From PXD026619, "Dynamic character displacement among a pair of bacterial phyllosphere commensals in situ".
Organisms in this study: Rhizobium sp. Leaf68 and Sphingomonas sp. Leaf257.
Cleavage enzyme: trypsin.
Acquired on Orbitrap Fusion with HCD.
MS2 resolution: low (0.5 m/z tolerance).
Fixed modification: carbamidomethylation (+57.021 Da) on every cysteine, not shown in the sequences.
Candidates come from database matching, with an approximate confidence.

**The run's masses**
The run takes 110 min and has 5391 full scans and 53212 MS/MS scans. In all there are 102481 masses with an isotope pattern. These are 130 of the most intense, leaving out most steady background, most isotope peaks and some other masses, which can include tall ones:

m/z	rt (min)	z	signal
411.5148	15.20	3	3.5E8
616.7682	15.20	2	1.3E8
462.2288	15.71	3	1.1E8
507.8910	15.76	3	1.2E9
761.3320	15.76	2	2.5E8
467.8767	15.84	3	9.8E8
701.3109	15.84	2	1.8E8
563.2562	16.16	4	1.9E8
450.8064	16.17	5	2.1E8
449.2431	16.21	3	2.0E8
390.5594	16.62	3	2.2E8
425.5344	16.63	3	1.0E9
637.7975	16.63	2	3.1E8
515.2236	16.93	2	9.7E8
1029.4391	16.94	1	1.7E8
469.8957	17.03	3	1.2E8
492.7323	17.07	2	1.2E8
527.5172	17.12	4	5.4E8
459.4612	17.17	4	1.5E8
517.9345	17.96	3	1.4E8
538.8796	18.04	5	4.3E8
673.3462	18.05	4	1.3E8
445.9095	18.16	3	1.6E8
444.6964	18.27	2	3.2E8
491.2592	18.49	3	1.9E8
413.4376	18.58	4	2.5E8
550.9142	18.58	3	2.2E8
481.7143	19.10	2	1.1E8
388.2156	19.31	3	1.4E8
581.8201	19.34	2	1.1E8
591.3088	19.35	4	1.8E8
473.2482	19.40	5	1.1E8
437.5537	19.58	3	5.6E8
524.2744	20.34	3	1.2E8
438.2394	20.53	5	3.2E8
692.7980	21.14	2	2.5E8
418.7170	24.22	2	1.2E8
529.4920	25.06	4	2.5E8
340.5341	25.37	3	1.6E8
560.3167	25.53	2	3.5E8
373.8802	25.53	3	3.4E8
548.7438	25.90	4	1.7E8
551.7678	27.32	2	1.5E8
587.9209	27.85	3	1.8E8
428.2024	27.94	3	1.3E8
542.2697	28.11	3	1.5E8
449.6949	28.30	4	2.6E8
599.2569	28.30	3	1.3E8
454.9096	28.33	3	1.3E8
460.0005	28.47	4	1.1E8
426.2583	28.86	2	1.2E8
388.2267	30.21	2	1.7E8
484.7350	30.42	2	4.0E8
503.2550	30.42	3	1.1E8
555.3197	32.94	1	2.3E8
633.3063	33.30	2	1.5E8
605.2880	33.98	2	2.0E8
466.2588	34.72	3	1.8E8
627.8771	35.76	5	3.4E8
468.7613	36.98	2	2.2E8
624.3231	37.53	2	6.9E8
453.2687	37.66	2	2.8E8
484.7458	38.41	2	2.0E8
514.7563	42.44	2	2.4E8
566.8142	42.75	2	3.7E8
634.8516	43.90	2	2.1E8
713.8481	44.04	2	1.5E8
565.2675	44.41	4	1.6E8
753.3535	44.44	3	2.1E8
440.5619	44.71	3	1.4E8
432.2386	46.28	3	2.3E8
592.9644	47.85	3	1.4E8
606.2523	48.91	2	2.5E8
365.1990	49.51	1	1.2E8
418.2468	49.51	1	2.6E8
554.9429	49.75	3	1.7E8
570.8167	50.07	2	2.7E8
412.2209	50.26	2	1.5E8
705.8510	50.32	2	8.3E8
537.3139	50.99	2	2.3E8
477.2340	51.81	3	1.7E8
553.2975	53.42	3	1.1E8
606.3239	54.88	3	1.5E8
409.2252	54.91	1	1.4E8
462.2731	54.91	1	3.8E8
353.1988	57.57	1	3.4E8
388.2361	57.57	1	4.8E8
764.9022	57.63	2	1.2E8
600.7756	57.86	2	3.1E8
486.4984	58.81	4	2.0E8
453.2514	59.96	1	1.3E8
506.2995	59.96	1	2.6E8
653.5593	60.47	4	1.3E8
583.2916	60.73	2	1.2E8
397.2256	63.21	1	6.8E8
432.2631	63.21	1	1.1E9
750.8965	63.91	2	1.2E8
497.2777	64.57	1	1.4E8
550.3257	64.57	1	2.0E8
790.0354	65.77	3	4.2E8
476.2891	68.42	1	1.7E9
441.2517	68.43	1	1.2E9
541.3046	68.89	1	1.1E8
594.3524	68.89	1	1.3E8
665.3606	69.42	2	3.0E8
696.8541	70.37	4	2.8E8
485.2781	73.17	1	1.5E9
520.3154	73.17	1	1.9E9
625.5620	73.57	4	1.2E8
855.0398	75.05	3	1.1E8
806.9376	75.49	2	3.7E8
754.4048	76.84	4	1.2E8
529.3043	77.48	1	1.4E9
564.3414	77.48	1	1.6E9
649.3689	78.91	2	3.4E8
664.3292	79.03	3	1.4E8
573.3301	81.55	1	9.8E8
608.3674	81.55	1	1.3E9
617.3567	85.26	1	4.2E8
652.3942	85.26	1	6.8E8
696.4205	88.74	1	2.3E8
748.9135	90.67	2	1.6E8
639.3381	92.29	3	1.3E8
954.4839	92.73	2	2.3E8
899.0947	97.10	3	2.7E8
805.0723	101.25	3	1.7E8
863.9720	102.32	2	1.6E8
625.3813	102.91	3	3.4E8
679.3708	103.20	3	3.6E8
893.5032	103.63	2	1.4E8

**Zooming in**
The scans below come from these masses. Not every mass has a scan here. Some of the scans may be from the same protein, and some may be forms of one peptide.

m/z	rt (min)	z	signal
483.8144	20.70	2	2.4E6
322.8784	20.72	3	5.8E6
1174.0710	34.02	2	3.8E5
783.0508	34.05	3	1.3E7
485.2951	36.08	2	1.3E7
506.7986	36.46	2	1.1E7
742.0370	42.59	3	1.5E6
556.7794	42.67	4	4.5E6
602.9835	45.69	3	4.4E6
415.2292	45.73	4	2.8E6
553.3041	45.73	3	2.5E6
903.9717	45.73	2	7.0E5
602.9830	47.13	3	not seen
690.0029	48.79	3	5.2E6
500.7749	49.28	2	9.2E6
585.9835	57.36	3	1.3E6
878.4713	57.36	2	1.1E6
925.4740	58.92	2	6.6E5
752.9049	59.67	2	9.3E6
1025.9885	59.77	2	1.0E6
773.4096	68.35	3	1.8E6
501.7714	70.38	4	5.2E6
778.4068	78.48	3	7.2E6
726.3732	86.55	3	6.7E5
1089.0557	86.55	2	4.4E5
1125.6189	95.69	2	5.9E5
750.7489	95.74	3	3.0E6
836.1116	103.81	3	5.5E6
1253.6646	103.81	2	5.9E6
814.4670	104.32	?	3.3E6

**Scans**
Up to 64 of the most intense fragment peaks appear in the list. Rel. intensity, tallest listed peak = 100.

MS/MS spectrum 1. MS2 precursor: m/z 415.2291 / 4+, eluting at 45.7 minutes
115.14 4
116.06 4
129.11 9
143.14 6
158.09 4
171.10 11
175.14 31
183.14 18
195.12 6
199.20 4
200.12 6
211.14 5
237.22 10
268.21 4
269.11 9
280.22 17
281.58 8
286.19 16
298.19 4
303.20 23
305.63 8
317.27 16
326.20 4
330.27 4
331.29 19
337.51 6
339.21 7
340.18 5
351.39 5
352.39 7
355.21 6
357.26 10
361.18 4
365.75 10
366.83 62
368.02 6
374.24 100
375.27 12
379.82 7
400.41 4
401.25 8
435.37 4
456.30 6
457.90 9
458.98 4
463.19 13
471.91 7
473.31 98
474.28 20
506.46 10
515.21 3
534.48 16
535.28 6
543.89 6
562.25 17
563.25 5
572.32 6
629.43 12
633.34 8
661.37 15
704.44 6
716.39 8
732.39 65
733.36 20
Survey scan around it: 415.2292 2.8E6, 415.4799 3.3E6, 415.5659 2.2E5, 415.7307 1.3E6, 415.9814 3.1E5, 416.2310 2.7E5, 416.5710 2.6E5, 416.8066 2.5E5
Leading candidate: GHMHVVAPISGVVAQR
Confidence: confident
Lower-ranked matches: -
Source protein: Efflux RND transporter periplasmic adaptor subunit (N4G62_18110, A0ABU5LW58, Sphingomonas sanguinis)
Fragment assignments: y1-17 at 158.09, y1 at 175.14, b2 at 195.12, y4^2 at 237.22, b5^2 at 281.58, y2-17 at 286.19, a3 at 298.19, y2 at 303.20, b3 at 326.20, b6^2 at 331.29, b7^2 at 366.83, y3 at 374.24, y3 M+1 at 375.27, y4-17 at 456.30, b4 at 463.19, b9^2 at 471.91, y4 at 473.31, y4 M+1 at 474.28, b10-18^2 at 506.46, b11^2 at 543.89, b5 at 562.25, b5 M+1 at 563.25, y5 at 572.32, y6 at 629.43, b6 at 661.37, y7 at 716.39, b7 or y14^2 at 732.39

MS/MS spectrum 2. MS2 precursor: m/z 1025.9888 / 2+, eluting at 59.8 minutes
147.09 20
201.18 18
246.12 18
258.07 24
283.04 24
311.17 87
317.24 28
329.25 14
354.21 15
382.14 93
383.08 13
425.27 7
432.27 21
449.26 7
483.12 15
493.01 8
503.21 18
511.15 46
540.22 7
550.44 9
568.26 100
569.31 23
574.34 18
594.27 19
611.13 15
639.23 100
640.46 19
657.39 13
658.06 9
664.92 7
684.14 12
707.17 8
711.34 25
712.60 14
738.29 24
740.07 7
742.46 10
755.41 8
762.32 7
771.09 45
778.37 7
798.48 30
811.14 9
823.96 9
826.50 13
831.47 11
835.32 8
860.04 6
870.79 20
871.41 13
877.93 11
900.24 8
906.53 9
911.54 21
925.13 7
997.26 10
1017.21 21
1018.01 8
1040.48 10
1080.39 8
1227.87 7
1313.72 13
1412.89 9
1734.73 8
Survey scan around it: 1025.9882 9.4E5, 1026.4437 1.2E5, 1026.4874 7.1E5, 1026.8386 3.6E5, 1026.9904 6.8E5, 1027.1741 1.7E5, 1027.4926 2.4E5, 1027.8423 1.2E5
Leading candidate: (-17.03)-QGAAAEGAVSGEELSHAADAVK
Confidence: confident
Lower-ranked matches: -
Source protein: Efflux RND transporter periplasmic adaptor subunit (N4G62_18110, A0ABU5LW58, Sphingomonas sanguinis)
Fragment assignments: y1 at 147.09, y2 at 246.12, a4 at 283.04, b4 at 311.17, y3 at 317.24, a5 at 354.21, b5 at 382.14, b5 M+1 at 383.08, y4 at 432.27, a6 at 483.12, y5 at 503.21, b6 at 511.15, a7 at 540.22, b7 at 568.26, b7 M+1 at 569.31, y6 at 574.34, b8 at 639.23, y13^2 at 657.39, y14^2 at 707.17, y7 at 711.34, b9 at 738.29, y15^2 at 742.46, y16^2 at 771.09, y8 at 798.48, y17-18^2 at 826.50, y17^2 at 835.32, y18^2 at 871.41, y19^2 at 906.53, y9 at 911.54, parent-18^2 at 1017.21, y10 at 1040.48, y13 at 1313.72, b19 at 1734.73

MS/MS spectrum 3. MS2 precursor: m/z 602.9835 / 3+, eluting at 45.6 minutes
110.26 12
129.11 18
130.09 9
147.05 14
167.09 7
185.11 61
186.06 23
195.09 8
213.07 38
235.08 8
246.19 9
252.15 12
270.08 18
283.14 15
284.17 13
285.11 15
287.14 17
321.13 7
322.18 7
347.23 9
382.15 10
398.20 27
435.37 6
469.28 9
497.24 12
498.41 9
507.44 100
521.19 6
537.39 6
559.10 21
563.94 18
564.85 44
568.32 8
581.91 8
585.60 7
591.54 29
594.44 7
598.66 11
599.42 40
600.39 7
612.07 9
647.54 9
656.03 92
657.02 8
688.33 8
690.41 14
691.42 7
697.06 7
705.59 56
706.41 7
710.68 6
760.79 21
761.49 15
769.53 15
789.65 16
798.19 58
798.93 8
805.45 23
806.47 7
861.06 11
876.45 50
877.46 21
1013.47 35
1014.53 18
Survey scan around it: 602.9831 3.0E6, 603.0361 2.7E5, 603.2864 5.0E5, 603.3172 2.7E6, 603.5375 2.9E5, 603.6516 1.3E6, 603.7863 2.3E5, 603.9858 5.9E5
Leading candidate: DPGQVLAIHADNTQTVK
Confidence: confident
Lower-ranked matches: -
Source protein: Efflux RND transporter periplasmic adaptor subunit (N4G62_18110, A0ABU5LW58, Sphingomonas sanguinis)
Fragment assignments: y1-18 at 129.11, y1 at 147.05, a2 at 185.11, b2-18 at 195.09, b2 at 213.07, y2 at 246.19, b3-18 at 252.15, b3 at 270.08, y3 at 347.23, b4 at 398.20, a5 at 469.28, b5 at 497.24, y9^2 at 507.44, y10^2 at 563.94, y16^3 at 564.85, y11^2 at 599.42, y12^2 at 656.03, y6 at 690.41, y6 M+1 at 691.42, y13^2 at 705.59, y14^2 at 769.53, y15^2 at 798.19, y7 at 805.45, y7 M+1 at 806.47, y8 at 876.45, y8 M+1 at 877.46, y9 at 1013.47, y9 M+1 at 1014.53

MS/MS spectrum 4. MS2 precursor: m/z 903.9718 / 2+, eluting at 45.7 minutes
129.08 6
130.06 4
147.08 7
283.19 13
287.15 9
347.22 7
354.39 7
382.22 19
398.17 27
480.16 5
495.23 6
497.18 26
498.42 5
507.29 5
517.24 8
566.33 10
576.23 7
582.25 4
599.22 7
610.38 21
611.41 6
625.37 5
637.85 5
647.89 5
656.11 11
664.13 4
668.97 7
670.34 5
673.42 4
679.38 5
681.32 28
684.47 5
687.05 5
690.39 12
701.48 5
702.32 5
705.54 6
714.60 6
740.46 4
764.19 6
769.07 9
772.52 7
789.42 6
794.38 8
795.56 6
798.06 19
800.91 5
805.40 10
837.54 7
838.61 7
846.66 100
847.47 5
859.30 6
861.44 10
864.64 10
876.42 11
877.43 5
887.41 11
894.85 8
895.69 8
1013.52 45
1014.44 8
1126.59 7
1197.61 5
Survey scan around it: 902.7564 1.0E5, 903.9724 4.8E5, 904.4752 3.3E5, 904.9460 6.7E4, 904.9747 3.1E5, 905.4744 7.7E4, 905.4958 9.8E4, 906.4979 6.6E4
Same neutral mass as scan 3, in a different charge state and at about the same time. Shared peaks include that scan's y6, y7, y8, y9, y9^2, y12^2, y13^2 and y15^2.
Leading candidate: DPGQVLAIHADNTQTVK
Confidence: confident
Lower-ranked matches: -
Source protein: Efflux RND transporter periplasmic adaptor subunit (N4G62_18110, A0ABU5LW58, Sphingomonas sanguinis)
Fragment assignments: y1-18 at 129.08, y1 at 147.08, y3 at 347.22, b4 at 398.17, b5-17 at 480.16, b5 at 497.18, y9^2 at 507.29, y5 at 576.23, a6 at 582.25, b6 at 610.38, b6 M+1 at 611.41, y12^2 at 656.11, y6-17 at 673.42, b7 at 681.32, y6 at 690.39, y13^2 at 705.54, b8 at 794.38, y15^2 at 798.06, y7 at 805.40, y16^2 at 846.66, y8 at 876.42, y8 M+1 at 877.43, y9 at 1013.52, y9 M+1 at 1014.44, y10 at 1126.59, y11 at 1197.61

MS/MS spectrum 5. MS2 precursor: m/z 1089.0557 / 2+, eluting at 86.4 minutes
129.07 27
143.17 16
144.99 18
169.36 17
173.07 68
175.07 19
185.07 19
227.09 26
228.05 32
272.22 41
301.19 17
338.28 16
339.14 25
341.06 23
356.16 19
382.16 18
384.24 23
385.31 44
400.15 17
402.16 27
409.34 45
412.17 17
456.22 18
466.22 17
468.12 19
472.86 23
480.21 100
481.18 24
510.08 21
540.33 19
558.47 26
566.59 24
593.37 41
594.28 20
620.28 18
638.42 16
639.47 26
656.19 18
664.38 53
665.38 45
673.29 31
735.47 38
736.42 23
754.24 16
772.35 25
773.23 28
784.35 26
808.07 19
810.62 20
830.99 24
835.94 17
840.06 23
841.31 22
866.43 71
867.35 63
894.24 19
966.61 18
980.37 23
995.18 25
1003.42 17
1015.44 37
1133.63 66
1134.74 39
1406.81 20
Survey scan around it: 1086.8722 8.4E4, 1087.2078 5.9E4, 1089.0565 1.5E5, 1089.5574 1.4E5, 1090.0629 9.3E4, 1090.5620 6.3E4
Leading candidate: TAVQGTDVGTNPAVMAAIAAYR
Confidence: confident
Lower-ranked matches: -
Source protein: Efflux RND transporter periplasmic adaptor subunit (N4G62_18110, A0ABU5LW58, Sphingomonas sanguinis)
Fragment assignments: a2 at 144.99, b2 at 173.07, y1 at 175.07, b3 at 272.22, y2 at 338.28, b4-18 at 382.16, b4 at 400.15, y3 at 409.34, y4 at 480.21, y4 M+1 at 481.18, b6-18 at 540.33, y5 at 593.37, y5 M+1 at 594.28, y6 at 664.38, b7 at 673.29, y7 at 735.47, y7 M+1 at 736.42, b8 at 772.35, y16^2 at 810.62, y8 at 866.43, y11 at 1133.63, y11 M+1 at 1134.74

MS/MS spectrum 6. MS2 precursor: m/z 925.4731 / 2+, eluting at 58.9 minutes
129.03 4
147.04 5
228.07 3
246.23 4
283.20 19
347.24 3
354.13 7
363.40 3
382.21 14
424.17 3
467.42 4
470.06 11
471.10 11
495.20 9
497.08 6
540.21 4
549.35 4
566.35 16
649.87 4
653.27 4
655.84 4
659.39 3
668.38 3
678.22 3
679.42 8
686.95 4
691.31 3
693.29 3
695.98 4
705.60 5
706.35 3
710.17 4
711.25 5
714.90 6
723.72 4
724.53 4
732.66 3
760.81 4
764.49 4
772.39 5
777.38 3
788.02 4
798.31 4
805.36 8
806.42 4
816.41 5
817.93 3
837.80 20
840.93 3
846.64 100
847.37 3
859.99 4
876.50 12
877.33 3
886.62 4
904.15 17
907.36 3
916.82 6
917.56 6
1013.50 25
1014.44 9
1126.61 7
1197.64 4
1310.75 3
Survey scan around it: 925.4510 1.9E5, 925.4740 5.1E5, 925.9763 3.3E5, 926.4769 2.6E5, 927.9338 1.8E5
Relative to scan 4, the neutral mass is about 43.00 Da heavier. The peaks in common include scan 4's y7, y8, y9, y10, y11, y12^2, y13^2 and y16^2. Moved by the same mass: that scan's b5 to 540.21, b6 to 653.27.
Leading candidate: (+43.01)-DPGQVLAIHADNTQTVK
Confidence: probable
Lower-ranked matches: -
Source protein: Efflux RND transporter periplasmic adaptor subunit (N4G62_18110, A0ABU5LW58, Sphingomonas sanguinis)
Fragment assignments: y1-18 at 129.03, y1 at 147.04, a2 at 228.07, y2 at 246.23, y3 at 347.24, b4-17 at 424.17, b5 at 540.21, b6 at 653.27, y12^2 at 655.84, y13^2 at 705.60, y7 at 805.36, y7 M+1 at 806.42, y16^2 at 846.64, y8 at 876.50, y8 M+1 at 877.33, y9 at 1013.50, y9 M+1 at 1014.44, y10 at 1126.61, y11 at 1197.64, y12 at 1310.75

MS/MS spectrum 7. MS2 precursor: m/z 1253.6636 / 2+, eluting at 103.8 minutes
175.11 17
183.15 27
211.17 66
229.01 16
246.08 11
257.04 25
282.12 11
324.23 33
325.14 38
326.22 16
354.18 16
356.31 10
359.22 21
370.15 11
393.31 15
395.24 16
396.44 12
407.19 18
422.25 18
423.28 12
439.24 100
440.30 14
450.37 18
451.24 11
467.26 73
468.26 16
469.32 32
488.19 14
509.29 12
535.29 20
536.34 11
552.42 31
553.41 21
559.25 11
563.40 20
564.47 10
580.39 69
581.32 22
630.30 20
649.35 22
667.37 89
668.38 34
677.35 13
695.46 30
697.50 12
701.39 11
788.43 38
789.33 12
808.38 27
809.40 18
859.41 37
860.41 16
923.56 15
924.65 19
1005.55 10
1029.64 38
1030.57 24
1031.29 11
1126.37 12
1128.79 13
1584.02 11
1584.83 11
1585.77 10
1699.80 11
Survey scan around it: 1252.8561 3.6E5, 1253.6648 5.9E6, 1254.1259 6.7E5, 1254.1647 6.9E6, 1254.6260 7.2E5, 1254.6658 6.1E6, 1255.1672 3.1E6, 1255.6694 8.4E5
Leading candidate: AGQPLIDLDPATADVGLASAAAELAR
Confidence: confident
Lower-ranked matches: -
Source protein: Efflux RND transporter periplasmic adaptor subunit (N4G62_18110, A0ABU5LW58, Sphingomonas sanguinis)
Fragment assignments: y1 at 175.11, a3 or y2-17 at 229.01, y2 at 246.08, b3 at 257.04, b4 at 354.18, y3 at 359.22, a5 at 439.24, b5-17 at 450.37, b5 at 467.26, b5 M+1 at 468.26, y4 at 488.19, a6 at 552.42, y5 at 559.25, b6-17 at 563.40, b6-17 M+1 at 564.47, b6 at 580.39, b6 M+1 at 581.32, y6 at 630.30, a7 at 667.37, b7-18 at 677.35, b7 at 695.46, y7 at 701.39, y8 at 788.43, y8 M+1 at 789.33, b8 at 808.38, b8 M+1 at 809.40, y9 at 859.41, y9 M+1 at 860.41, b9 at 923.56, y11 at 1029.64, y11 M+1 at 1030.57

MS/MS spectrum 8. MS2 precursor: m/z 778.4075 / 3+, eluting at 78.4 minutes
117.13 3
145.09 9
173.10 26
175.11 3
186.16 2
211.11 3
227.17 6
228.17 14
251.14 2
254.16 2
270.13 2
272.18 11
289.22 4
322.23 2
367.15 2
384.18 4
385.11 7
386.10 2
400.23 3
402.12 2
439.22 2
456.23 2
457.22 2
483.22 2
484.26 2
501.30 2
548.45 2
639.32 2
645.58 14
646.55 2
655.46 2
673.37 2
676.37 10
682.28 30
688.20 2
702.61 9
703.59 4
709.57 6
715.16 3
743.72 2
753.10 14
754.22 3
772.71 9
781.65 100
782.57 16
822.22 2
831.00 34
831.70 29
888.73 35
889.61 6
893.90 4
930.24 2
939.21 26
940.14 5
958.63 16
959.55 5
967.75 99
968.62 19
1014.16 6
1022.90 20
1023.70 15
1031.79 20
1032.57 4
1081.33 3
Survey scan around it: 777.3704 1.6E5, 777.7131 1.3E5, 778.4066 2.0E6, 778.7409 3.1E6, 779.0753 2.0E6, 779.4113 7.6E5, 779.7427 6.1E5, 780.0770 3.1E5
Compared with scan 5, this peptide measures about 156.10 Da heavier. Shared peaks include that scan's b2, b3, b4 and y1. Moved by the same mass, divided by the ion's charge: scan 5's y16^2 to 888.73 (y17^2 here).
Leading candidate: TAVQGTDVGTNPAVMAAIAAYRR
Confidence: confident
Lower-ranked matches: -
Source protein: Efflux RND transporter periplasmic adaptor subunit (N4G62_18110, A0ABU5LW58, Sphingomonas sanguinis)
Fragment assignments: a2 at 145.09, b2 at 173.10, y1 at 175.11, b3 at 272.18, b4 at 400.23, y12^2 or y19^3 at 645.58, y20-18^3 at 682.28, y13^2 at 702.61, y14^2 at 753.10, y15^2 at 781.65, y16-18^2 at 822.22, y16^2 at 831.00, y17^2 at 888.73, y18^2 at 939.21, y19-18^2 at 958.63, y19^2 at 967.75, y9 or y20-18^2 at 1022.90, y20^2 at 1031.79, y21^2 at 1081.33

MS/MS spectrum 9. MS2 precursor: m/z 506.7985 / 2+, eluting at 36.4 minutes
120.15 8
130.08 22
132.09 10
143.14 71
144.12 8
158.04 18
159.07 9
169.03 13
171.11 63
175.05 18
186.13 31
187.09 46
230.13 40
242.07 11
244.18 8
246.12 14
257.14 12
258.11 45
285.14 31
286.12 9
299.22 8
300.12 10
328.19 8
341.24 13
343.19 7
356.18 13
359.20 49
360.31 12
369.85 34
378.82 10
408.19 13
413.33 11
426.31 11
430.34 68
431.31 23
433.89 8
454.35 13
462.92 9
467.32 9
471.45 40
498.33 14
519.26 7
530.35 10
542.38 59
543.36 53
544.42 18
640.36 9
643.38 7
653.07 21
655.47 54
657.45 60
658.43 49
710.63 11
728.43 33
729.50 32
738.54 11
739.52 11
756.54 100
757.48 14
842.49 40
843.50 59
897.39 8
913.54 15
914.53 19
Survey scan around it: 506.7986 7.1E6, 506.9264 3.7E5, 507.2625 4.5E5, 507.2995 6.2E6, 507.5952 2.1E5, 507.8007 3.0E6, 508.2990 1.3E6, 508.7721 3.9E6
Leading candidate: VANANLALAR
Confidence: confident
Lower-ranked matches: -
Source protein: Efflux RND transporter periplasmic adaptor subunit (N4G62_18110, A0ABU5LW58, Sphingomonas sanguinis)
Fragment assignments: a2 at 143.14, b2 at 171.11, y1 at 175.05, y2 at 246.12, a3 at 257.14, b3 at 285.14, a4 at 328.19, y3-18 at 341.24, b4 at 356.18, y3 at 359.20, y3 M+1 at 360.31, y4 at 430.34, y4 M+1 at 431.31, y5 at 543.36, y5 M+1 at 544.42, y6-17 at 640.36, y6 at 657.45, y7 at 728.43, y8 at 842.49, y9 at 913.54

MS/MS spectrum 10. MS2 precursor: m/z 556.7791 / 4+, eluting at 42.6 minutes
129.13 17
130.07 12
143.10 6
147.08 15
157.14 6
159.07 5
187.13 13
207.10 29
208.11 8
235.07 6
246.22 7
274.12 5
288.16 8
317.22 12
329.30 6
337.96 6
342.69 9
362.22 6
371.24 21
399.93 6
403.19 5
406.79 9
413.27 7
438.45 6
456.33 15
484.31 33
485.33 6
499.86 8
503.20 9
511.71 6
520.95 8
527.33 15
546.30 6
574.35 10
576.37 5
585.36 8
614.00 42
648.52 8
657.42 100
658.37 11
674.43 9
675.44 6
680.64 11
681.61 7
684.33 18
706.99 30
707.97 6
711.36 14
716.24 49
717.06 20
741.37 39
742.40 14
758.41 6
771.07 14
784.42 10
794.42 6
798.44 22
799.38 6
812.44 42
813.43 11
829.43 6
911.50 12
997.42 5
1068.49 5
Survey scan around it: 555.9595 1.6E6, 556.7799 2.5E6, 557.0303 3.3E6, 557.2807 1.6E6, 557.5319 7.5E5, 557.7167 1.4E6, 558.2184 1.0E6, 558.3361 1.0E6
Compared with scan 2, this peptide measures about 173.12 Da heavier. The peaks in common include that scan's y2, y3, y5, y6, y7, y8, y14^2 and y16^2. Moved by the same mass: that scan's b4 to 484.31 (b5 here), b6 to 684.33 (b7 here), b7 to 741.37 (b8 here), b8 to 812.44 (b9 here).
Leading candidate: RQGAAAEGAVSGEELSHAADAVK
Confidence: confident
Lower-ranked matches: -
Source protein: Efflux RND transporter periplasmic adaptor subunit (N4G62_18110, A0ABU5LW58, Sphingomonas sanguinis)
Fragment assignments: a1 or y1-18 at 129.13, b2^2 at 143.10, y1 at 147.08, y3^2 at 159.07, b4^2 at 207.10, y2 at 246.22, y3 at 317.22, b7^2 at 342.69, b8^2 at 371.24, b9^2 at 406.79, b4 at 413.27, b5 at 484.31, b11^2 at 499.86, y5 at 503.20, y10^2 at 520.95, a6 at 527.33, y6 at 574.35, y11-18^2 at 576.37, y11^2 at 585.36, y12^2 at 614.00, b14^2 or y13^2 at 657.42, b7 at 684.33, y14^2 at 706.99, y7 at 711.36, b8 at 741.37, y16^2 at 771.07, a9 at 784.42, b9-18 at 794.42, y8 at 798.44, y8 M+1 at 799.38, b9 at 812.44, b9 M+1 at 813.43, y9 or b10 at 911.50

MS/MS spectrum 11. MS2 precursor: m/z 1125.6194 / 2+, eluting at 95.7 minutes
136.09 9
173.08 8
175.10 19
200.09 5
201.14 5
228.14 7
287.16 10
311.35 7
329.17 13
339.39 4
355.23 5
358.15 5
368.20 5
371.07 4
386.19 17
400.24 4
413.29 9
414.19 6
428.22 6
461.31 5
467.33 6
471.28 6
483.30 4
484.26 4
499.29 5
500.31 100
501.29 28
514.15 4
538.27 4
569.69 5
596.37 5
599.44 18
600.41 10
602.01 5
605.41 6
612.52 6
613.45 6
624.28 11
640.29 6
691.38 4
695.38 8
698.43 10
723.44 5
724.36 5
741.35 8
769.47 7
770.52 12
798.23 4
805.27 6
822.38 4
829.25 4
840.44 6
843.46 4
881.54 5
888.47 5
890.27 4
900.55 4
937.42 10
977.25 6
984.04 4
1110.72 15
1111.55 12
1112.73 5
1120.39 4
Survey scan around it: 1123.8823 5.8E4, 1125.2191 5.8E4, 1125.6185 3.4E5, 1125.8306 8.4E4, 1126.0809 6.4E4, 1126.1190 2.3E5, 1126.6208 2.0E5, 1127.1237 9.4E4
Leading candidate: TVQVGQQVAAGTPLMAVVPLDR
Confidence: confident
Lower-ranked matches: -
Source protein: Efflux RND transporter periplasmic adaptor subunit (N4G62_18110, A0ABU5LW58, Sphingomonas sanguinis)
Fragment assignments: a2 at 173.08, y1 at 175.10, b2 at 201.14, b3 at 329.17, y3-17 at 386.19, a4 at 400.24, b4 at 428.22, b5-18 at 467.33, y4-17 at 483.30, y4 at 500.31, y4 M+1 at 501.29, b6-17 at 596.37, y5 at 599.44, b6 at 613.45, y6 at 698.43, b7-18 at 723.44, b7-17 at 724.36, b7 at 741.35, y7 at 769.47, b8-18 at 822.38, b8 at 840.44, y8 at 900.55, y10 at 1110.72, y10 M+1 at 1111.55

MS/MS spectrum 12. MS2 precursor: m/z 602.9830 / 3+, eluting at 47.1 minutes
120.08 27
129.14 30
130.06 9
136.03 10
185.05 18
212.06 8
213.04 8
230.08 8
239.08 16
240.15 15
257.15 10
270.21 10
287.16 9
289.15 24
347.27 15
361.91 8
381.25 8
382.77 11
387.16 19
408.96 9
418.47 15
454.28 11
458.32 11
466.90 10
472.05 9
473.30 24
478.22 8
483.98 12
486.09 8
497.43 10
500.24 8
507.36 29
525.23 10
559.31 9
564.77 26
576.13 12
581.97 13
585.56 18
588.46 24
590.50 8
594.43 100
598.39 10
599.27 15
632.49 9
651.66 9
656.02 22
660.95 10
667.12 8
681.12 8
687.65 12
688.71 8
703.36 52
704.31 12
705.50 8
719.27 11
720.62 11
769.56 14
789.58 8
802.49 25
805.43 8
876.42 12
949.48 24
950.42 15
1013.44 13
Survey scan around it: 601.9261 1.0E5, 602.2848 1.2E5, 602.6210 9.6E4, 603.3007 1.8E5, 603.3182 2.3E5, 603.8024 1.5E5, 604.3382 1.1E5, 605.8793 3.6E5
Same precursor as scan 3. The peaks in common include scan 3's y3, y7, y8, y9, y9^2, y11^2, y12^2 and y14^2.
Leading candidate: DPGQVLAIHADNTQTVK
Confidence: confident
Lower-ranked matches: -
Source protein: Efflux RND transporter periplasmic adaptor subunit (N4G62_18110, A0ABU5LW58, Sphingomonas sanguinis)
Fragment assignments: y1-18 at 129.14, a2 at 185.05, b3 at 270.21, y3 at 347.27, b5 at 497.43, y9^2 at 507.36, b11^2 or y5-17 at 559.31, y11-18^2 at 590.50, y11^2 at 599.27, y12^2 at 656.02, b13^2 at 667.12, b7 at 681.12, y14^2 at 769.56, y7 at 805.43, y8 at 876.42, y9 at 1013.44

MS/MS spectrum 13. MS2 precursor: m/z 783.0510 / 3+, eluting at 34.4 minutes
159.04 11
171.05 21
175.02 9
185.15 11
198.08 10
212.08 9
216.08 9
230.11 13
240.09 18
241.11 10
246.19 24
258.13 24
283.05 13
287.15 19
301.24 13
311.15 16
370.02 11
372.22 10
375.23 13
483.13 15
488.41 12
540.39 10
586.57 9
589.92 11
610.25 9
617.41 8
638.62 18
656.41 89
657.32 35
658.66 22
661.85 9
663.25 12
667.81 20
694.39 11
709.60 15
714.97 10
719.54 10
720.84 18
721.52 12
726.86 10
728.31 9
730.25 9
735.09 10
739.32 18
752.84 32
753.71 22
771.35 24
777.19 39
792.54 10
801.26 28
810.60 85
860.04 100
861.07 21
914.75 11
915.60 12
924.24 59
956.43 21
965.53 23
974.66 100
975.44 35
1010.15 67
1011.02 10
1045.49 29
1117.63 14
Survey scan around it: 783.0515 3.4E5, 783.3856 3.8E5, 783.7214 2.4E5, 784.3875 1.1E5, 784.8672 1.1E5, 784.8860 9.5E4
Leading candidate: IGSAATQVDSTSGTDGKDPAIEAR
Confidence: confident
Lower-ranked matches: -
Source protein: Efflux RND transporter periplasmic adaptor subunit (N4G62_18110, A0ABU5LW58, Sphingomonas sanguinis)
Fragment assignments: b2 at 171.05, y1 at 175.02, a3 at 230.11, b3-18 at 240.09, y2 at 246.19, b3 at 258.13, b4-18 at 311.15, a5 at 372.22, y3 at 375.23, y6 at 656.41, y6 M+1 at 657.32, y14^2 at 709.60, b8 at 728.31, y15^2 at 752.84, y7 at 771.35, parent-18^3 at 777.19, y16^2 at 810.60, y17^2 at 860.04, y18^2 at 924.24, y9 at 956.43, y19^2 at 974.66, y20^2 at 1010.15, y21^2 at 1045.49, y23^2 at 1117.63

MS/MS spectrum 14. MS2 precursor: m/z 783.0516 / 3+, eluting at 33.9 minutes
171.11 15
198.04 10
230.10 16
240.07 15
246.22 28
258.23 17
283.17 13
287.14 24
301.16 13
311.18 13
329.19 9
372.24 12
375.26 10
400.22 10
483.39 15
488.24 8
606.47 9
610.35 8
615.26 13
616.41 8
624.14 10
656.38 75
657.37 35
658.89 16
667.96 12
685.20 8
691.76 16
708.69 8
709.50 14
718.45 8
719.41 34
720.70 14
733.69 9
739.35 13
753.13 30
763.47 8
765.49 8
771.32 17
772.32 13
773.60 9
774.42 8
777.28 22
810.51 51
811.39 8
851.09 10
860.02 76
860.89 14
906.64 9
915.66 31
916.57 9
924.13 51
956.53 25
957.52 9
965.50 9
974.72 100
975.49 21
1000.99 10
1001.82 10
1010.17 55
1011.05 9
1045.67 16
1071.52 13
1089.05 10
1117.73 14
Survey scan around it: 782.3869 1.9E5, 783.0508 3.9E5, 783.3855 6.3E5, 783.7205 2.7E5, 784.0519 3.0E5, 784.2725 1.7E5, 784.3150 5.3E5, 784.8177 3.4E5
Same precursor as scan 13 and at about the same time. The peaks in common include that scan's y15^2, y16^2, y17^2, y18^2, y19^2, y20^2, y21^2 and y23^2.
Leading candidate: IGSAATQVDSTSGTDGKDPAIEAR
Confidence: confident
Lower-ranked matches: -
Source protein: Efflux RND transporter periplasmic adaptor subunit (N4G62_18110, A0ABU5LW58, Sphingomonas sanguinis)
Fragment assignments: b2 at 171.11, a3 at 230.10, b3-18 at 240.07, y2 at 246.22, b3 at 258.23, a4 at 301.16, b4-18 at 311.18, b4 at 329.19, a5 at 372.24, y3 at 375.26, b5 at 400.22, y4 at 488.24, y12-18^2 at 606.47, y12^2 at 615.26, y6 at 656.38, y6 M+1 at 657.37, y13^2 at 658.89, y14^2 at 709.50, y15^2 at 753.13, y7 at 771.32, parent-18^3 at 777.28, y16^2 at 810.51, y17-18^2 at 851.09, y17^2 at 860.02, y18^2 at 924.13, y9 at 956.53, y9 M+1 at 957.52, y19^2 at 974.72, y20^2 at 1010.17, y21^2 at 1045.67, y10 at 1071.52, y22^2 at 1089.05, y23^2 at 1117.73

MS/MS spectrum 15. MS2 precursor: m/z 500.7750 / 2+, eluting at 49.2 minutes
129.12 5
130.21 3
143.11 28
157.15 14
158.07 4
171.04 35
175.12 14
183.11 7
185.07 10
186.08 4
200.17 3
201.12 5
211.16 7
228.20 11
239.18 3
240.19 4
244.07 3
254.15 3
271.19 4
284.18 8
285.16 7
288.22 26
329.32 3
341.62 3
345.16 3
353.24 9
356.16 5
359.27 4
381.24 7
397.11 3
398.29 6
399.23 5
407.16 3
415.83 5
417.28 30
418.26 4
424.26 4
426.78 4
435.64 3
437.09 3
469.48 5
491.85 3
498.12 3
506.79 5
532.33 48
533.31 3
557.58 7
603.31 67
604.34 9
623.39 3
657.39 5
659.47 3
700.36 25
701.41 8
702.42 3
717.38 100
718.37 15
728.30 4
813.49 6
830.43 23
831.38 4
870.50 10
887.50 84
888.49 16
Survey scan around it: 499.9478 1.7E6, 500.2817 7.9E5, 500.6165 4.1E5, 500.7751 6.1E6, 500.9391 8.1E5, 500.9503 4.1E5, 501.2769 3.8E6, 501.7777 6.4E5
Leading candidate: IGLNADELR
Confidence: confident
Lower-ranked matches: -
Source protein: Efflux RND transporter periplasmic adaptor subunit (N4G62_18110, A0ABU5LW58, Sphingomonas sanguinis)
Fragment assignments: a2 at 143.11, y1-18 at 157.15, b2 at 171.04, y1 at 175.12, y2-17 at 271.19, b3 at 284.18, y2 at 288.22, b4-17 at 381.24, b4 at 398.29, y3 at 417.28, y3 M+1 at 418.26, y4 at 532.33, y4 M+1 at 533.31, y5 at 603.31, y5 M+1 at 604.34, y6-17 at 700.36, y6-17 M+1 at 701.41, y6 at 717.38, y6 M+1 at 718.37, y7-17 at 813.49, y7 at 830.43, y7 M+1 at 831.38, y8-17 at 870.50, y8 at 887.50, y8 M+1 at 888.49

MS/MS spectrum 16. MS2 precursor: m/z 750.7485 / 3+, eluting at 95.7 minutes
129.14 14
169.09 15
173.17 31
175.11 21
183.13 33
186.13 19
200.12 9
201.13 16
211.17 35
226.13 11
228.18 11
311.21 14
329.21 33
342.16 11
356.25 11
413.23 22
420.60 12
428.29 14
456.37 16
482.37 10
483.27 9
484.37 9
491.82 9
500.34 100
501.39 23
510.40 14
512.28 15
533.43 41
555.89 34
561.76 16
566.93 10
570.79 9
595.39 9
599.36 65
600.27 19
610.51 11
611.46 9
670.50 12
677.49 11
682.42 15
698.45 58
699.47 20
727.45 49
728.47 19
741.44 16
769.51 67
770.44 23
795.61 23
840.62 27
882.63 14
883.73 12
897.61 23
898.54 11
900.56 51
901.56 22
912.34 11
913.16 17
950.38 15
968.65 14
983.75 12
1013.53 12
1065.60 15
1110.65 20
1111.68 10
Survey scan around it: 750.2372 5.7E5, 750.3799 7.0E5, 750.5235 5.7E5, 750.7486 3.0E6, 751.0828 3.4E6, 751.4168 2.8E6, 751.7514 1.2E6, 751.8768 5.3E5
The same neutral mass as scan 11, in a different charge state and at about the same time. Shared peaks include scan 11's b8, y1, y4, y5, y6, y7, y8 and y10.
Leading candidate: TVQVGQQVAAGTPLMAVVPLDR
Confidence: confident
Lower-ranked matches: -
Source protein: Efflux RND transporter periplasmic adaptor subunit (N4G62_18110, A0ABU5LW58, Sphingomonas sanguinis)
Fragment assignments: a2 at 173.17, y1 at 175.11, b2-18 at 183.13, b2 at 201.13, b3-18 at 311.21, b3 at 329.21, b4 at 428.29, y4 at 500.34, y4 M+1 at 501.39, y10^2 at 555.89, b12^2 at 570.79, b6-18 at 595.39, y5 at 599.36, y5 M+1 at 600.27, b13-18^2 at 610.51, y13^2 at 670.50, y6 at 698.45, y6 M+1 at 699.47, b7 at 741.44, y7 at 769.51, y7 M+1 at 770.44, b8 at 840.62, y8 at 900.56, y8 M+1 at 901.56, y18^2 at 912.34, y9 at 1013.53, y10 at 1110.65, y10 M+1 at 1111.68

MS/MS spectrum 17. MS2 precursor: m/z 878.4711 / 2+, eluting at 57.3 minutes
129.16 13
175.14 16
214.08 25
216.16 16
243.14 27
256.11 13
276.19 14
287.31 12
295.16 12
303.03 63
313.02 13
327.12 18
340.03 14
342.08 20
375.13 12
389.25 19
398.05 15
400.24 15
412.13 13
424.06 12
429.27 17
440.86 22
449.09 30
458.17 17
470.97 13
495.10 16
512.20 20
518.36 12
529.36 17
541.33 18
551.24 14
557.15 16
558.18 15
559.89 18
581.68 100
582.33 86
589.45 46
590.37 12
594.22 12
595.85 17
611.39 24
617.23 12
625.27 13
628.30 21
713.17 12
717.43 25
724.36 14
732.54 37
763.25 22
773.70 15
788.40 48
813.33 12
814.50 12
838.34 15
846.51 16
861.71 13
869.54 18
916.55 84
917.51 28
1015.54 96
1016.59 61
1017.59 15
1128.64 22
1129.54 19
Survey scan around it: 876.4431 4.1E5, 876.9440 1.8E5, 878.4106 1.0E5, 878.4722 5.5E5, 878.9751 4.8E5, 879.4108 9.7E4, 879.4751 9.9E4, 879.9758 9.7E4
Leading candidate: VNQSGAAIVQAQAELTR
Confidence: confident
Lower-ranked matches: -
Source protein: Efflux RND transporter periplasmic adaptor subunit (N4G62_18110, A0ABU5LW58, Sphingomonas sanguinis)
Fragment assignments: y1 at 175.14, b2 at 214.08, y2 at 276.19, b3 at 342.08, y3 at 389.25, b4-17 at 412.13, b4 at 429.27, a5 at 458.17, y4 at 518.36, a6 at 529.36, b6 at 557.15, y5 at 589.45, y5 M+1 at 590.37, b7 at 628.30, y6 at 717.43, b8-17 at 724.36, y7 at 788.40, parent-18^2 at 869.54, y8 at 916.55, y8 M+1 at 917.51, y9 at 1015.54, y9 M+1 at 1016.59, y10 at 1128.64, y10 M+1 at 1129.54

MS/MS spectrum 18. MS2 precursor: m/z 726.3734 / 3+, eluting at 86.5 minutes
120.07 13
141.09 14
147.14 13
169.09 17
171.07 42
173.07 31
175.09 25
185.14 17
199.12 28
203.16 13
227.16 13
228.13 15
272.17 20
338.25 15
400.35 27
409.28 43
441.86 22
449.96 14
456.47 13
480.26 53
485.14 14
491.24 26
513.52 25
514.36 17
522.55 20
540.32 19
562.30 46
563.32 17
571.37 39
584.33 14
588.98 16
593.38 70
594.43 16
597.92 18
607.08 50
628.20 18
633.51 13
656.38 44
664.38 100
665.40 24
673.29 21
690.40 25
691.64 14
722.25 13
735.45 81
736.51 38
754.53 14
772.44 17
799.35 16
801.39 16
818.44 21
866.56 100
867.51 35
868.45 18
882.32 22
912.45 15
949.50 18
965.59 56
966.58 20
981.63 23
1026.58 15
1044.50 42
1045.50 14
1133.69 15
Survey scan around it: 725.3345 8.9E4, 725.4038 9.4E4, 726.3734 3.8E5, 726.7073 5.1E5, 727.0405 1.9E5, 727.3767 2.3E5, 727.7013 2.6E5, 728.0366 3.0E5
The same neutral mass as scan 5, in a different charge state and at about the same time. Recurring here: scan 5's y2, y3, y4, y5, y6, y7, y8 and y11.
Leading candidate: TAVQGTDVGTNPAVMAAIAAYR
Confidence: confident
Lower-ranked matches: -
Source protein: Efflux RND transporter periplasmic adaptor subunit (N4G62_18110, A0ABU5LW58, Sphingomonas sanguinis)
Fragment assignments: b2 at 173.07, y1 at 175.09, b3 at 272.17, y2 at 338.25, b4 at 400.35, y3 at 409.28, y4 at 480.26, b6-18 at 540.32, b12-18^2 at 562.30, b12^2 at 571.37, y5 at 593.38, y5 M+1 at 594.43, b13-18^2 at 597.92, b13^2 at 607.08, b14^2 at 656.38, y6 at 664.38, y6 M+1 at 665.40, b7 at 673.29, y7 at 735.45, y7 M+1 at 736.51, b8 at 772.44, y8 at 866.56, y8 M+1 at 867.51, b10-18 at 912.45, y9 at 965.59, y9 M+1 at 966.58, b11 at 1044.50, b11 M+1 at 1045.50, y11 at 1133.69

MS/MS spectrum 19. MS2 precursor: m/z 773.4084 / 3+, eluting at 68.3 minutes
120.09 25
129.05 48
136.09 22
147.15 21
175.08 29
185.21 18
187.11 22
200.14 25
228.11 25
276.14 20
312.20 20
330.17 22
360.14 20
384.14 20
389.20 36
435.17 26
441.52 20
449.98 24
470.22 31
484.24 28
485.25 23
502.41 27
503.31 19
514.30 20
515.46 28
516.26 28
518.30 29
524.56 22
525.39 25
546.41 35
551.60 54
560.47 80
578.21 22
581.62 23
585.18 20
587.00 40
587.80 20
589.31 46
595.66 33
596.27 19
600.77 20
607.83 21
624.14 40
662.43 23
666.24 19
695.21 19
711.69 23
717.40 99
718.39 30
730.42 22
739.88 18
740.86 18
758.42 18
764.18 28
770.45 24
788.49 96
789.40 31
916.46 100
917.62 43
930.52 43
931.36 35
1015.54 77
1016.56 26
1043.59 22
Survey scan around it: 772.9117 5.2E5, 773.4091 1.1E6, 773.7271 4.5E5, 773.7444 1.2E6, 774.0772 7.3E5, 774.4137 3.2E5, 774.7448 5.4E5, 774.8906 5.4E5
Relative to scan 17, this peptide measures about 562.28 Da heavier. The peaks in common include scan 17's y2, y3, y4, y5, y6, y7, y8 and y9.
Leading candidate: ADFTKVNQSGAAIVQAQAELTR
Confidence: confident
Lower-ranked matches: -
Source protein: Efflux RND transporter periplasmic adaptor subunit (N4G62_18110, A0ABU5LW58, Sphingomonas sanguinis)
Fragment assignments: Imm-F at 120.09, y1 at 175.08, b2 at 187.11, y2 at 276.14, y3 at 389.20, b4 at 435.17, y4 at 518.30, b11^2 at 560.47, b12-18^2 at 587.00, y5 at 589.31, b12^2 at 595.66, b6 or y19^3 at 662.43, y20^3 at 711.69, y6 at 717.40, y6 M+1 at 718.39, b7-18 at 758.42, y7-18 at 770.45, y7 at 788.49, y7 M+1 at 789.40, y8 at 916.46, y8 M+1 at 917.62, y9 at 1015.54, y9 M+1 at 1016.56

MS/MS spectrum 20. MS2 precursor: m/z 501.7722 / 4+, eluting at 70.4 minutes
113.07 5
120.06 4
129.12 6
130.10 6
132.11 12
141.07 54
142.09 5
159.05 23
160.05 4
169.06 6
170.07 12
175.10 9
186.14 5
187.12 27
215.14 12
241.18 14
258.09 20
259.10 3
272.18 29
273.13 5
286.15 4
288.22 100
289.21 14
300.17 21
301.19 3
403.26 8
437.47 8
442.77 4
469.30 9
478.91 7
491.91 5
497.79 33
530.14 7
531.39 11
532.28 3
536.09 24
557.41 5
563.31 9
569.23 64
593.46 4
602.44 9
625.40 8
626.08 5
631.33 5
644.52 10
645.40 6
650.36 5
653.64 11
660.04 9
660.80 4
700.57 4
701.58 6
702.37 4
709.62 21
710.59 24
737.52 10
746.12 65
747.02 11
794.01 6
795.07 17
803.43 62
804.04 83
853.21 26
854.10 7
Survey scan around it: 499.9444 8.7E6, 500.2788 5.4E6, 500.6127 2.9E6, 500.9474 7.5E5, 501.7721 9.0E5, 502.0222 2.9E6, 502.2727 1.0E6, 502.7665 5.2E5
Leading candidate: LWVDANFRETQLKDLR
Confidence: confident
Lower-ranked matches: -
Source protein: Efflux RND transporter periplasmic adaptor subunit (N4G62_18110, A0ABU5LW58, Sphingomonas sanguinis)
Fragment assignments: Imm-F at 120.06, Imm-W at 159.05, y1 at 175.10, a2 at 272.18, y2 at 288.22, b2 at 300.17, y3 at 403.26, y7^2 at 437.47, y4 at 531.39, y4 M+1 at 532.28, y13^3 at 536.09, y14^3 at 569.23, y5 at 644.52, y10^2 at 653.64, y11^2 at 710.59, y12^2 at 746.12, y13^2 at 803.43, y14^2 at 853.21

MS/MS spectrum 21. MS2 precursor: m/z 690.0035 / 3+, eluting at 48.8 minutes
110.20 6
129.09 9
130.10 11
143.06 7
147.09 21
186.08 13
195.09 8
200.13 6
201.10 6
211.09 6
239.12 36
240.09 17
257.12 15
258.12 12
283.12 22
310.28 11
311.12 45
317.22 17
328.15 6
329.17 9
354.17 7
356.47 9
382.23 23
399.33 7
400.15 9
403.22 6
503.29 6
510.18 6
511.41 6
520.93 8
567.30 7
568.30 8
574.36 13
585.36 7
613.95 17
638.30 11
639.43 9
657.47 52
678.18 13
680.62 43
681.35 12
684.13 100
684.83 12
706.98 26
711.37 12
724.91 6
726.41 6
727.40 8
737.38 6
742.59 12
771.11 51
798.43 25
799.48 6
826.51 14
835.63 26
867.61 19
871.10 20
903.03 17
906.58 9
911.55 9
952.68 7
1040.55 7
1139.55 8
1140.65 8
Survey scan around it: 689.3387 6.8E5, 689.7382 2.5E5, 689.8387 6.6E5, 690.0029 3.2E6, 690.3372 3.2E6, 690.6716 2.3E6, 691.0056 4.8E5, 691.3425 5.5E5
Compared with scan 2, the neutral mass is about 17.03 Da heavier. The peaks in common include that scan's y10, y13^2, y14^2, y15^2, y16^2, y17^2, y18^2 and y19^2. Moved by the same mass: that scan's b4 to 328.15, b5 to 399.33.
Leading candidate: QGAAAEGAVSGEELSHAADAVK
Confidence: confident
Lower-ranked matches: -
Source protein: Efflux RND transporter periplasmic adaptor subunit (N4G62_18110, A0ABU5LW58, Sphingomonas sanguinis)
Fragment assignments: Imm-H at 110.20, y1-18 or b3^2 at 129.09, y1-17 at 130.10, y1 at 147.09, b2 at 186.08, b5^2 at 200.13, b3-18 at 239.12, b3 at 257.12, b4-17 at 311.12, y3 at 317.22, b4 at 328.15, y7^2 at 356.47, b5-17 at 382.23, b5 at 399.33, y5 at 503.29, b6-18 at 510.18, y10^2 at 520.93, b7-18 at 567.30, b7-17 at 568.30, y6 at 574.36, y12^2 at 613.95, b8-18 at 638.30, y13^2 at 657.47, parent-18^3 at 684.13, y14^2 at 706.98, y7 at 711.37, a9 at 727.40, b9-18 at 737.38, y15^2 at 742.59, y16^2 at 771.11, y8 at 798.43, y8 M+1 at 799.48, y17-18^2 at 826.51, y17^2 at 835.63, b19-18^2 at 867.61, y18^2 at 871.10, b20-18^2 at 903.03, y19^2 at 906.58, y9 at 911.55, b21-18^2 at 952.68, y10 at 1040.55

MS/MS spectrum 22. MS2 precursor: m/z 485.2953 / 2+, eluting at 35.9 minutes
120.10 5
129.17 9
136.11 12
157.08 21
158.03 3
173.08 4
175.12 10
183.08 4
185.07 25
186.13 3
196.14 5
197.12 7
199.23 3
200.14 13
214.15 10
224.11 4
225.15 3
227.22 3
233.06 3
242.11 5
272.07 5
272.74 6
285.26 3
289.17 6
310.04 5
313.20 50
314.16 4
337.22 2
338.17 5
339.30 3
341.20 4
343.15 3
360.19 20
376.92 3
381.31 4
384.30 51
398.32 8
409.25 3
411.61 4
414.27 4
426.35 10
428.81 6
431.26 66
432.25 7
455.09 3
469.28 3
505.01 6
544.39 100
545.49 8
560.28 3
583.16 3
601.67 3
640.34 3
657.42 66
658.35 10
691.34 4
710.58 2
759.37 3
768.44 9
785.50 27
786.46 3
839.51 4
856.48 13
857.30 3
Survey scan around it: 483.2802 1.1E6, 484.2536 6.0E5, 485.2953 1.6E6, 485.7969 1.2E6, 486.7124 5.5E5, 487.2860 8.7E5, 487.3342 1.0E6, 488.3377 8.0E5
Leading candidate: IAQIIAANR
Confidence: confident
Lower-ranked matches: -
Source protein: Efflux RND transporter periplasmic adaptor subunit (N4G62_18110, A0ABU5LW58, Sphingomonas sanguinis)
Fragment assignments: y1-18 or a2 at 157.08, y1 at 175.12, b2 at 185.07, a3 at 285.26, y2 at 289.17, b3 at 313.20, y3-17 at 343.15, y3 at 360.19, a4 at 398.32, b4-17 at 409.25, y4-17 at 414.27, b4 at 426.35, y8^2 at 428.81, y4 at 431.26, y4 M+1 at 432.25, y5 at 544.39, y5 M+1 at 545.49, y6 at 657.42, y6 M+1 at 658.35, y7-17 at 768.44, y7 at 785.50, y7 M+1 at 786.46, y8-17 at 839.51, y8 at 856.48, y8 M+1 at 857.30

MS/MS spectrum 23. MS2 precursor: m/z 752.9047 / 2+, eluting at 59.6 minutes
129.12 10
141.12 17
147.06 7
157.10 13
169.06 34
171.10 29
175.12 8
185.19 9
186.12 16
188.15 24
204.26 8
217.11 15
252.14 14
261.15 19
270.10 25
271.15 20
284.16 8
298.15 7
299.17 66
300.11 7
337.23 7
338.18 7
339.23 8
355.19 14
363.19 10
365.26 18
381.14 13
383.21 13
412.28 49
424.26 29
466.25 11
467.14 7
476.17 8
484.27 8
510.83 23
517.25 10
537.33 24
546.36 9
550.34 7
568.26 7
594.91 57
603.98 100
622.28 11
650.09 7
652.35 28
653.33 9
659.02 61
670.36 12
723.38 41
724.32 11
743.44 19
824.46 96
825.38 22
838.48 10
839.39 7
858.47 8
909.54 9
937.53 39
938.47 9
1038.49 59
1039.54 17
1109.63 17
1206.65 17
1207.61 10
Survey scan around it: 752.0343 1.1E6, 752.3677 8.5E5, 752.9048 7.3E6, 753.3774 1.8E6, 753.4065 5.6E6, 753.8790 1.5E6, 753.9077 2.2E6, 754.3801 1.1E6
Leading candidate: IGQPATITADIYGGK
Confidence: confident
Lower-ranked matches: -
Source protein: Efflux RND transporter periplasmic adaptor subunit (N4G62_18110, A0ABU5LW58, Sphingomonas sanguinis)
Fragment assignments: y1-18 at 129.12, y1 at 147.06, b2 at 171.10, y2-18 at 186.12, y2 at 204.26, y3 at 261.15, b3 at 299.17, y4 at 424.26, y5 at 537.33, y11-18^2 at 546.36, b6-18 at 550.34, b6 at 568.26, y12-18^2 at 594.91, y12^2 at 603.98, y6 at 652.35, y6 M+1 at 653.33, y13-18^2 at 659.02, y7 at 723.38, y7 M+1 at 724.32, y8 at 824.46, y8 M+1 at 825.38, y9 at 937.53, y9 M+1 at 938.47, y10 at 1038.49, y10 M+1 at 1039.54, y11 at 1109.63, y12 at 1206.65, y12 M+1 at 1207.61

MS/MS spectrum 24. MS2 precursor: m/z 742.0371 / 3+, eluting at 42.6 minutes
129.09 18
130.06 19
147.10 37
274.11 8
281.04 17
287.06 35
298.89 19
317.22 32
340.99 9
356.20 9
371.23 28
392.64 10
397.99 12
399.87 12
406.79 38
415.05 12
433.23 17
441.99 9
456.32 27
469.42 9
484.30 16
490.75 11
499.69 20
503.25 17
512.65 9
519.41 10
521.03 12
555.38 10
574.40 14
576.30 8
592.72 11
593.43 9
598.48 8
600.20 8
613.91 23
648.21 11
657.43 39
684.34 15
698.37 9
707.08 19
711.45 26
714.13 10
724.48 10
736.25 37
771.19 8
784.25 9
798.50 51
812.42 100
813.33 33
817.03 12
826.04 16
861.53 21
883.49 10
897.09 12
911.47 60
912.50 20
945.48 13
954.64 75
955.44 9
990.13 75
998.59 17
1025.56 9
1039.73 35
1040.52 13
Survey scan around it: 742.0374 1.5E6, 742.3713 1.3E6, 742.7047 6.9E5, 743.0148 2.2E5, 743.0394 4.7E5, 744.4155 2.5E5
The same neutral mass as scan 10, in a different charge state and at about the same time. The peaks in common include scan 10's y3, y5, y6, y7, y8, y12^2, y14^2 and y16^2.
Leading candidate: RQGAAAEGAVSGEELSHAADAVK
Confidence: confident
Lower-ranked matches: -
Source protein: Efflux RND transporter periplasmic adaptor subunit (N4G62_18110, A0ABU5LW58, Sphingomonas sanguinis)
Fragment assignments: a1 or y1-18 at 129.09, y1-17 at 130.06, y1 at 147.10, y3 at 317.22, y7^2 at 356.20, b8^2 at 371.23, y8^2 at 399.87, b9^2 at 406.79, b5 at 484.30, b11-18^2 at 490.75, b11^2 at 499.69, y5 at 503.25, b12-18^2 at 519.41, b6 at 555.38, y6 at 574.40, y12^2 at 613.91, y13^2 or b14^2 at 657.43, b7 at 684.34, y14^2 at 707.08, y7 at 711.45, b15^2 at 714.13, parent-18^3 at 736.25, y16^2 at 771.19, y8 at 798.50, b9 at 812.42, b9 M+1 at 813.33, b17-18^2 at 817.03, b17^2 at 826.04, b18^2 at 861.53, a10 at 883.49, b19^2 at 897.09, y9 or b10 at 911.47, b20-18^2 at 945.48, b20^2 at 954.64, b21^2 at 990.13, b11 at 998.59, b22^2 at 1039.73, y10 at 1040.52

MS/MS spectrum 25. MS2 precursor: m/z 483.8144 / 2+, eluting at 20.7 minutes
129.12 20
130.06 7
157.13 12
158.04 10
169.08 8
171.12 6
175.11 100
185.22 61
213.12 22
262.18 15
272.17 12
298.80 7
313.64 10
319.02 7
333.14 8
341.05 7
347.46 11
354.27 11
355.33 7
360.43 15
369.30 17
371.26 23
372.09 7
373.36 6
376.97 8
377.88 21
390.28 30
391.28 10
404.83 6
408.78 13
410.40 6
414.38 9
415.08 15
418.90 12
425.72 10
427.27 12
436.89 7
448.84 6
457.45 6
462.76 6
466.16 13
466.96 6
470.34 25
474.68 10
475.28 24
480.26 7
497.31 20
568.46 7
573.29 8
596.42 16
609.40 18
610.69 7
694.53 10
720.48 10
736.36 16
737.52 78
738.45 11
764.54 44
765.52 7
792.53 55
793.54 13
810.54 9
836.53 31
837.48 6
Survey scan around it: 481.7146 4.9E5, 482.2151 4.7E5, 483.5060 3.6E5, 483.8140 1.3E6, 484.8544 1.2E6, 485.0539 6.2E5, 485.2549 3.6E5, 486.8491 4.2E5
Leading candidate: IVQRVPVR
Confidence: probable
Lower-ranked matches: -
Source protein: Efflux RND transporter periplasmic adaptor subunit (N4G62_18110, A0ABU5LW58, Sphingomonas sanguinis)
Fragment assignments: y1-18 at 157.13, y1 at 175.11, a2 at 185.22, b2 at 213.12, y3-17 at 354.27, y3 at 371.26, y3 M+1 at 372.09, y6^2 at 377.88, y7^2 at 427.27, y4 at 470.34, b4-17 at 480.26, b4 at 497.31, a5 at 568.46, b5 at 596.42, y5-17 at 609.40, a7 at 764.54, b7 at 792.53, b7 M+1 at 793.54, y7-17 at 836.53, y7-17 M+1 at 837.48

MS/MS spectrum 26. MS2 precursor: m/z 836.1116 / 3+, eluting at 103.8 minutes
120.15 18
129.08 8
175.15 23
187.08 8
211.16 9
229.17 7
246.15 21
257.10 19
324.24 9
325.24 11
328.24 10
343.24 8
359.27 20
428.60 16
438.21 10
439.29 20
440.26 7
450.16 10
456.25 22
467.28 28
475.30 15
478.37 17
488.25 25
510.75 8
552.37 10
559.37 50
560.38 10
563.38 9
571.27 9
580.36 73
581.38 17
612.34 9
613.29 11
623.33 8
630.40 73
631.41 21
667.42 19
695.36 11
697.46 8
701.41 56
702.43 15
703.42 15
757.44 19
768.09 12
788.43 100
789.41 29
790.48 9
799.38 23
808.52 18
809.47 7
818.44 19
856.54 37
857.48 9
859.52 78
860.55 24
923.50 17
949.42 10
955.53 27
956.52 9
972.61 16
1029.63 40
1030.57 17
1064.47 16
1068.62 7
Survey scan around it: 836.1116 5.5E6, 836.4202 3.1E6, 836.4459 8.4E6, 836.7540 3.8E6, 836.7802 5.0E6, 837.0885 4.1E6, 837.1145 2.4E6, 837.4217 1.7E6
Same neutral mass as scan 7, in a different charge state and at about the same time. Recurring here: that scan's y3, y4, y5, y6, y7, y8, y9 and y11.
Leading candidate: AGQPLIDLDPATADVGLASAAAELAR
Confidence: confident
Lower-ranked matches: -
Source protein: Efflux RND transporter periplasmic adaptor subunit (N4G62_18110, A0ABU5LW58, Sphingomonas sanguinis)
Fragment assignments: b2 at 129.08, y1 at 175.15, y2 at 246.15, b3 at 257.10, y3 at 359.27, a5 at 439.29, b5 at 467.28, y4 at 488.25, b10^2 at 510.75, a6 at 552.37, y5 at 559.37, y5 M+1 at 560.38, b6-17 at 563.38, b6 at 580.36, b6 M+1 at 581.38, y6-18 at 612.34, b13-18^2 at 623.33, y6 at 630.40, y6 M+1 at 631.41, a7 at 667.42, b7 at 695.36, y7 at 701.41, y7 M+1 at 702.43, b16^2 at 768.09, y8 at 788.43, y8 M+1 at 789.41, b8 at 808.52, b8 M+1 at 809.47, y9 at 859.52, y9 M+1 at 860.55, b9 at 923.50, y10 at 972.61, y11 at 1029.63, y11 M+1 at 1030.57

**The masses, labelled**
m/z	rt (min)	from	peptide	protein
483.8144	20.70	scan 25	IVQRVPVR	Efflux RND transporter periplasmic adaptor subunit (A0ABU5LW58)
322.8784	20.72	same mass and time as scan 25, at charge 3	IVQRVPVR	Efflux RND transporter periplasmic adaptor subunit (A0ABU5LW58)
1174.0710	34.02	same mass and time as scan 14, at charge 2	IGSAATQVDSTSGTDGKDPAIEAR	Efflux RND transporter periplasmic adaptor subunit (A0ABU5LW58)
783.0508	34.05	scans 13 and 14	IGSAATQVDSTSGTDGKDPAIEAR	Efflux RND transporter periplasmic adaptor subunit (A0ABU5LW58)
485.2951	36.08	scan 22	IAQIIAANR	Efflux RND transporter periplasmic adaptor subunit (A0ABU5LW58)
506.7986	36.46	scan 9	VANANLALAR	Efflux RND transporter periplasmic adaptor subunit (A0ABU5LW58)
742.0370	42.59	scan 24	RQGAAAEGAVSGEELSHAADAVK	Efflux RND transporter periplasmic adaptor subunit (A0ABU5LW58)
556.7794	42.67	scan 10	RQGAAAEGAVSGEELSHAADAVK	Efflux RND transporter periplasmic adaptor subunit (A0ABU5LW58)
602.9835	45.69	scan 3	DPGQVLAIHADNTQTVK	Efflux RND transporter periplasmic adaptor subunit (A0ABU5LW58)
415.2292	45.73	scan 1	GHMHVVAPISGVVAQR	Efflux RND transporter periplasmic adaptor subunit (A0ABU5LW58)
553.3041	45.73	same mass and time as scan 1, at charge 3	GHMHVVAPISGVVAQR	Efflux RND transporter periplasmic adaptor subunit (A0ABU5LW58)
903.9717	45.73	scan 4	DPGQVLAIHADNTQTVK	Efflux RND transporter periplasmic adaptor subunit (A0ABU5LW58)
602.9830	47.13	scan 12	DPGQVLAIHADNTQTVK	Efflux RND transporter periplasmic adaptor subunit (A0ABU5LW58)
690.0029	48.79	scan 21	QGAAAEGAVSGEELSHAADAVK	Efflux RND transporter periplasmic adaptor subunit (A0ABU5LW58)
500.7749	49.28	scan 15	IGLNADELR	Efflux RND transporter periplasmic adaptor subunit (A0ABU5LW58)
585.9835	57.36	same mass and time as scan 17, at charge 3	VNQSGAAIVQAQAELTR	Efflux RND transporter periplasmic adaptor subunit (A0ABU5LW58)
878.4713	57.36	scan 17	VNQSGAAIVQAQAELTR	Efflux RND transporter periplasmic adaptor subunit (A0ABU5LW58)
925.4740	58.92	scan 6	(+43.01)-DPGQVLAIHADNTQTVK	Efflux RND transporter periplasmic adaptor subunit (A0ABU5LW58)
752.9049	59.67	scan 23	IGQPATITADIYGGK	Efflux RND transporter periplasmic adaptor subunit (A0ABU5LW58)
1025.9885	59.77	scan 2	(-17.03)-QGAAAEGAVSGEELSHAADAVK	Efflux RND transporter periplasmic adaptor subunit (A0ABU5LW58)
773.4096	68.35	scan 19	ADFTKVNQSGAAIVQAQAELTR	Efflux RND transporter periplasmic adaptor subunit (A0ABU5LW58)
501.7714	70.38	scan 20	LWVDANFRETQLKDLR	Efflux RND transporter periplasmic adaptor subunit (A0ABU5LW58)
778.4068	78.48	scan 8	TAVQGTDVGTNPAVMAAIAAYRR	Efflux RND transporter periplasmic adaptor subunit (A0ABU5LW58)
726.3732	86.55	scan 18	TAVQGTDVGTNPAVMAAIAAYR	Efflux RND transporter periplasmic adaptor subunit (A0ABU5LW58)
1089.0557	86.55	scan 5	TAVQGTDVGTNPAVMAAIAAYR	Efflux RND transporter periplasmic adaptor subunit (A0ABU5LW58)
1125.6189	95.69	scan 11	TVQVGQQVAAGTPLMAVVPLDR	Efflux RND transporter periplasmic adaptor subunit (A0ABU5LW58)
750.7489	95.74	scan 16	TVQVGQQVAAGTPLMAVVPLDR	Efflux RND transporter periplasmic adaptor subunit (A0ABU5LW58)
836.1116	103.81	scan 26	AGQPLIDLDPATADVGLASAAAELAR	Efflux RND transporter periplasmic adaptor subunit (A0ABU5LW58)
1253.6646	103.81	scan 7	AGQPLIDLDPATADVGLASAAAELAR	Efflux RND transporter periplasmic adaptor subunit (A0ABU5LW58)
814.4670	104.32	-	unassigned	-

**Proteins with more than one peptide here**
- Scans 1, 2, 3, 4, 5, 6, 7, 8, 9, 10, 11, 12, 13, 14, 15, 16, 17, 18, 19, 20, 21, 22, 23, 24, 25 and 26: 17 peptides of Efflux RND transporter periplasmic adaptor subunit (N4G62_18110, A0ABU5LW58, Sphingomonas sanguinis). These scans cover residues 73-115, 122-143, 151-183, 191-213, 219-287, 320-336 and 360-392 of its 392 residues.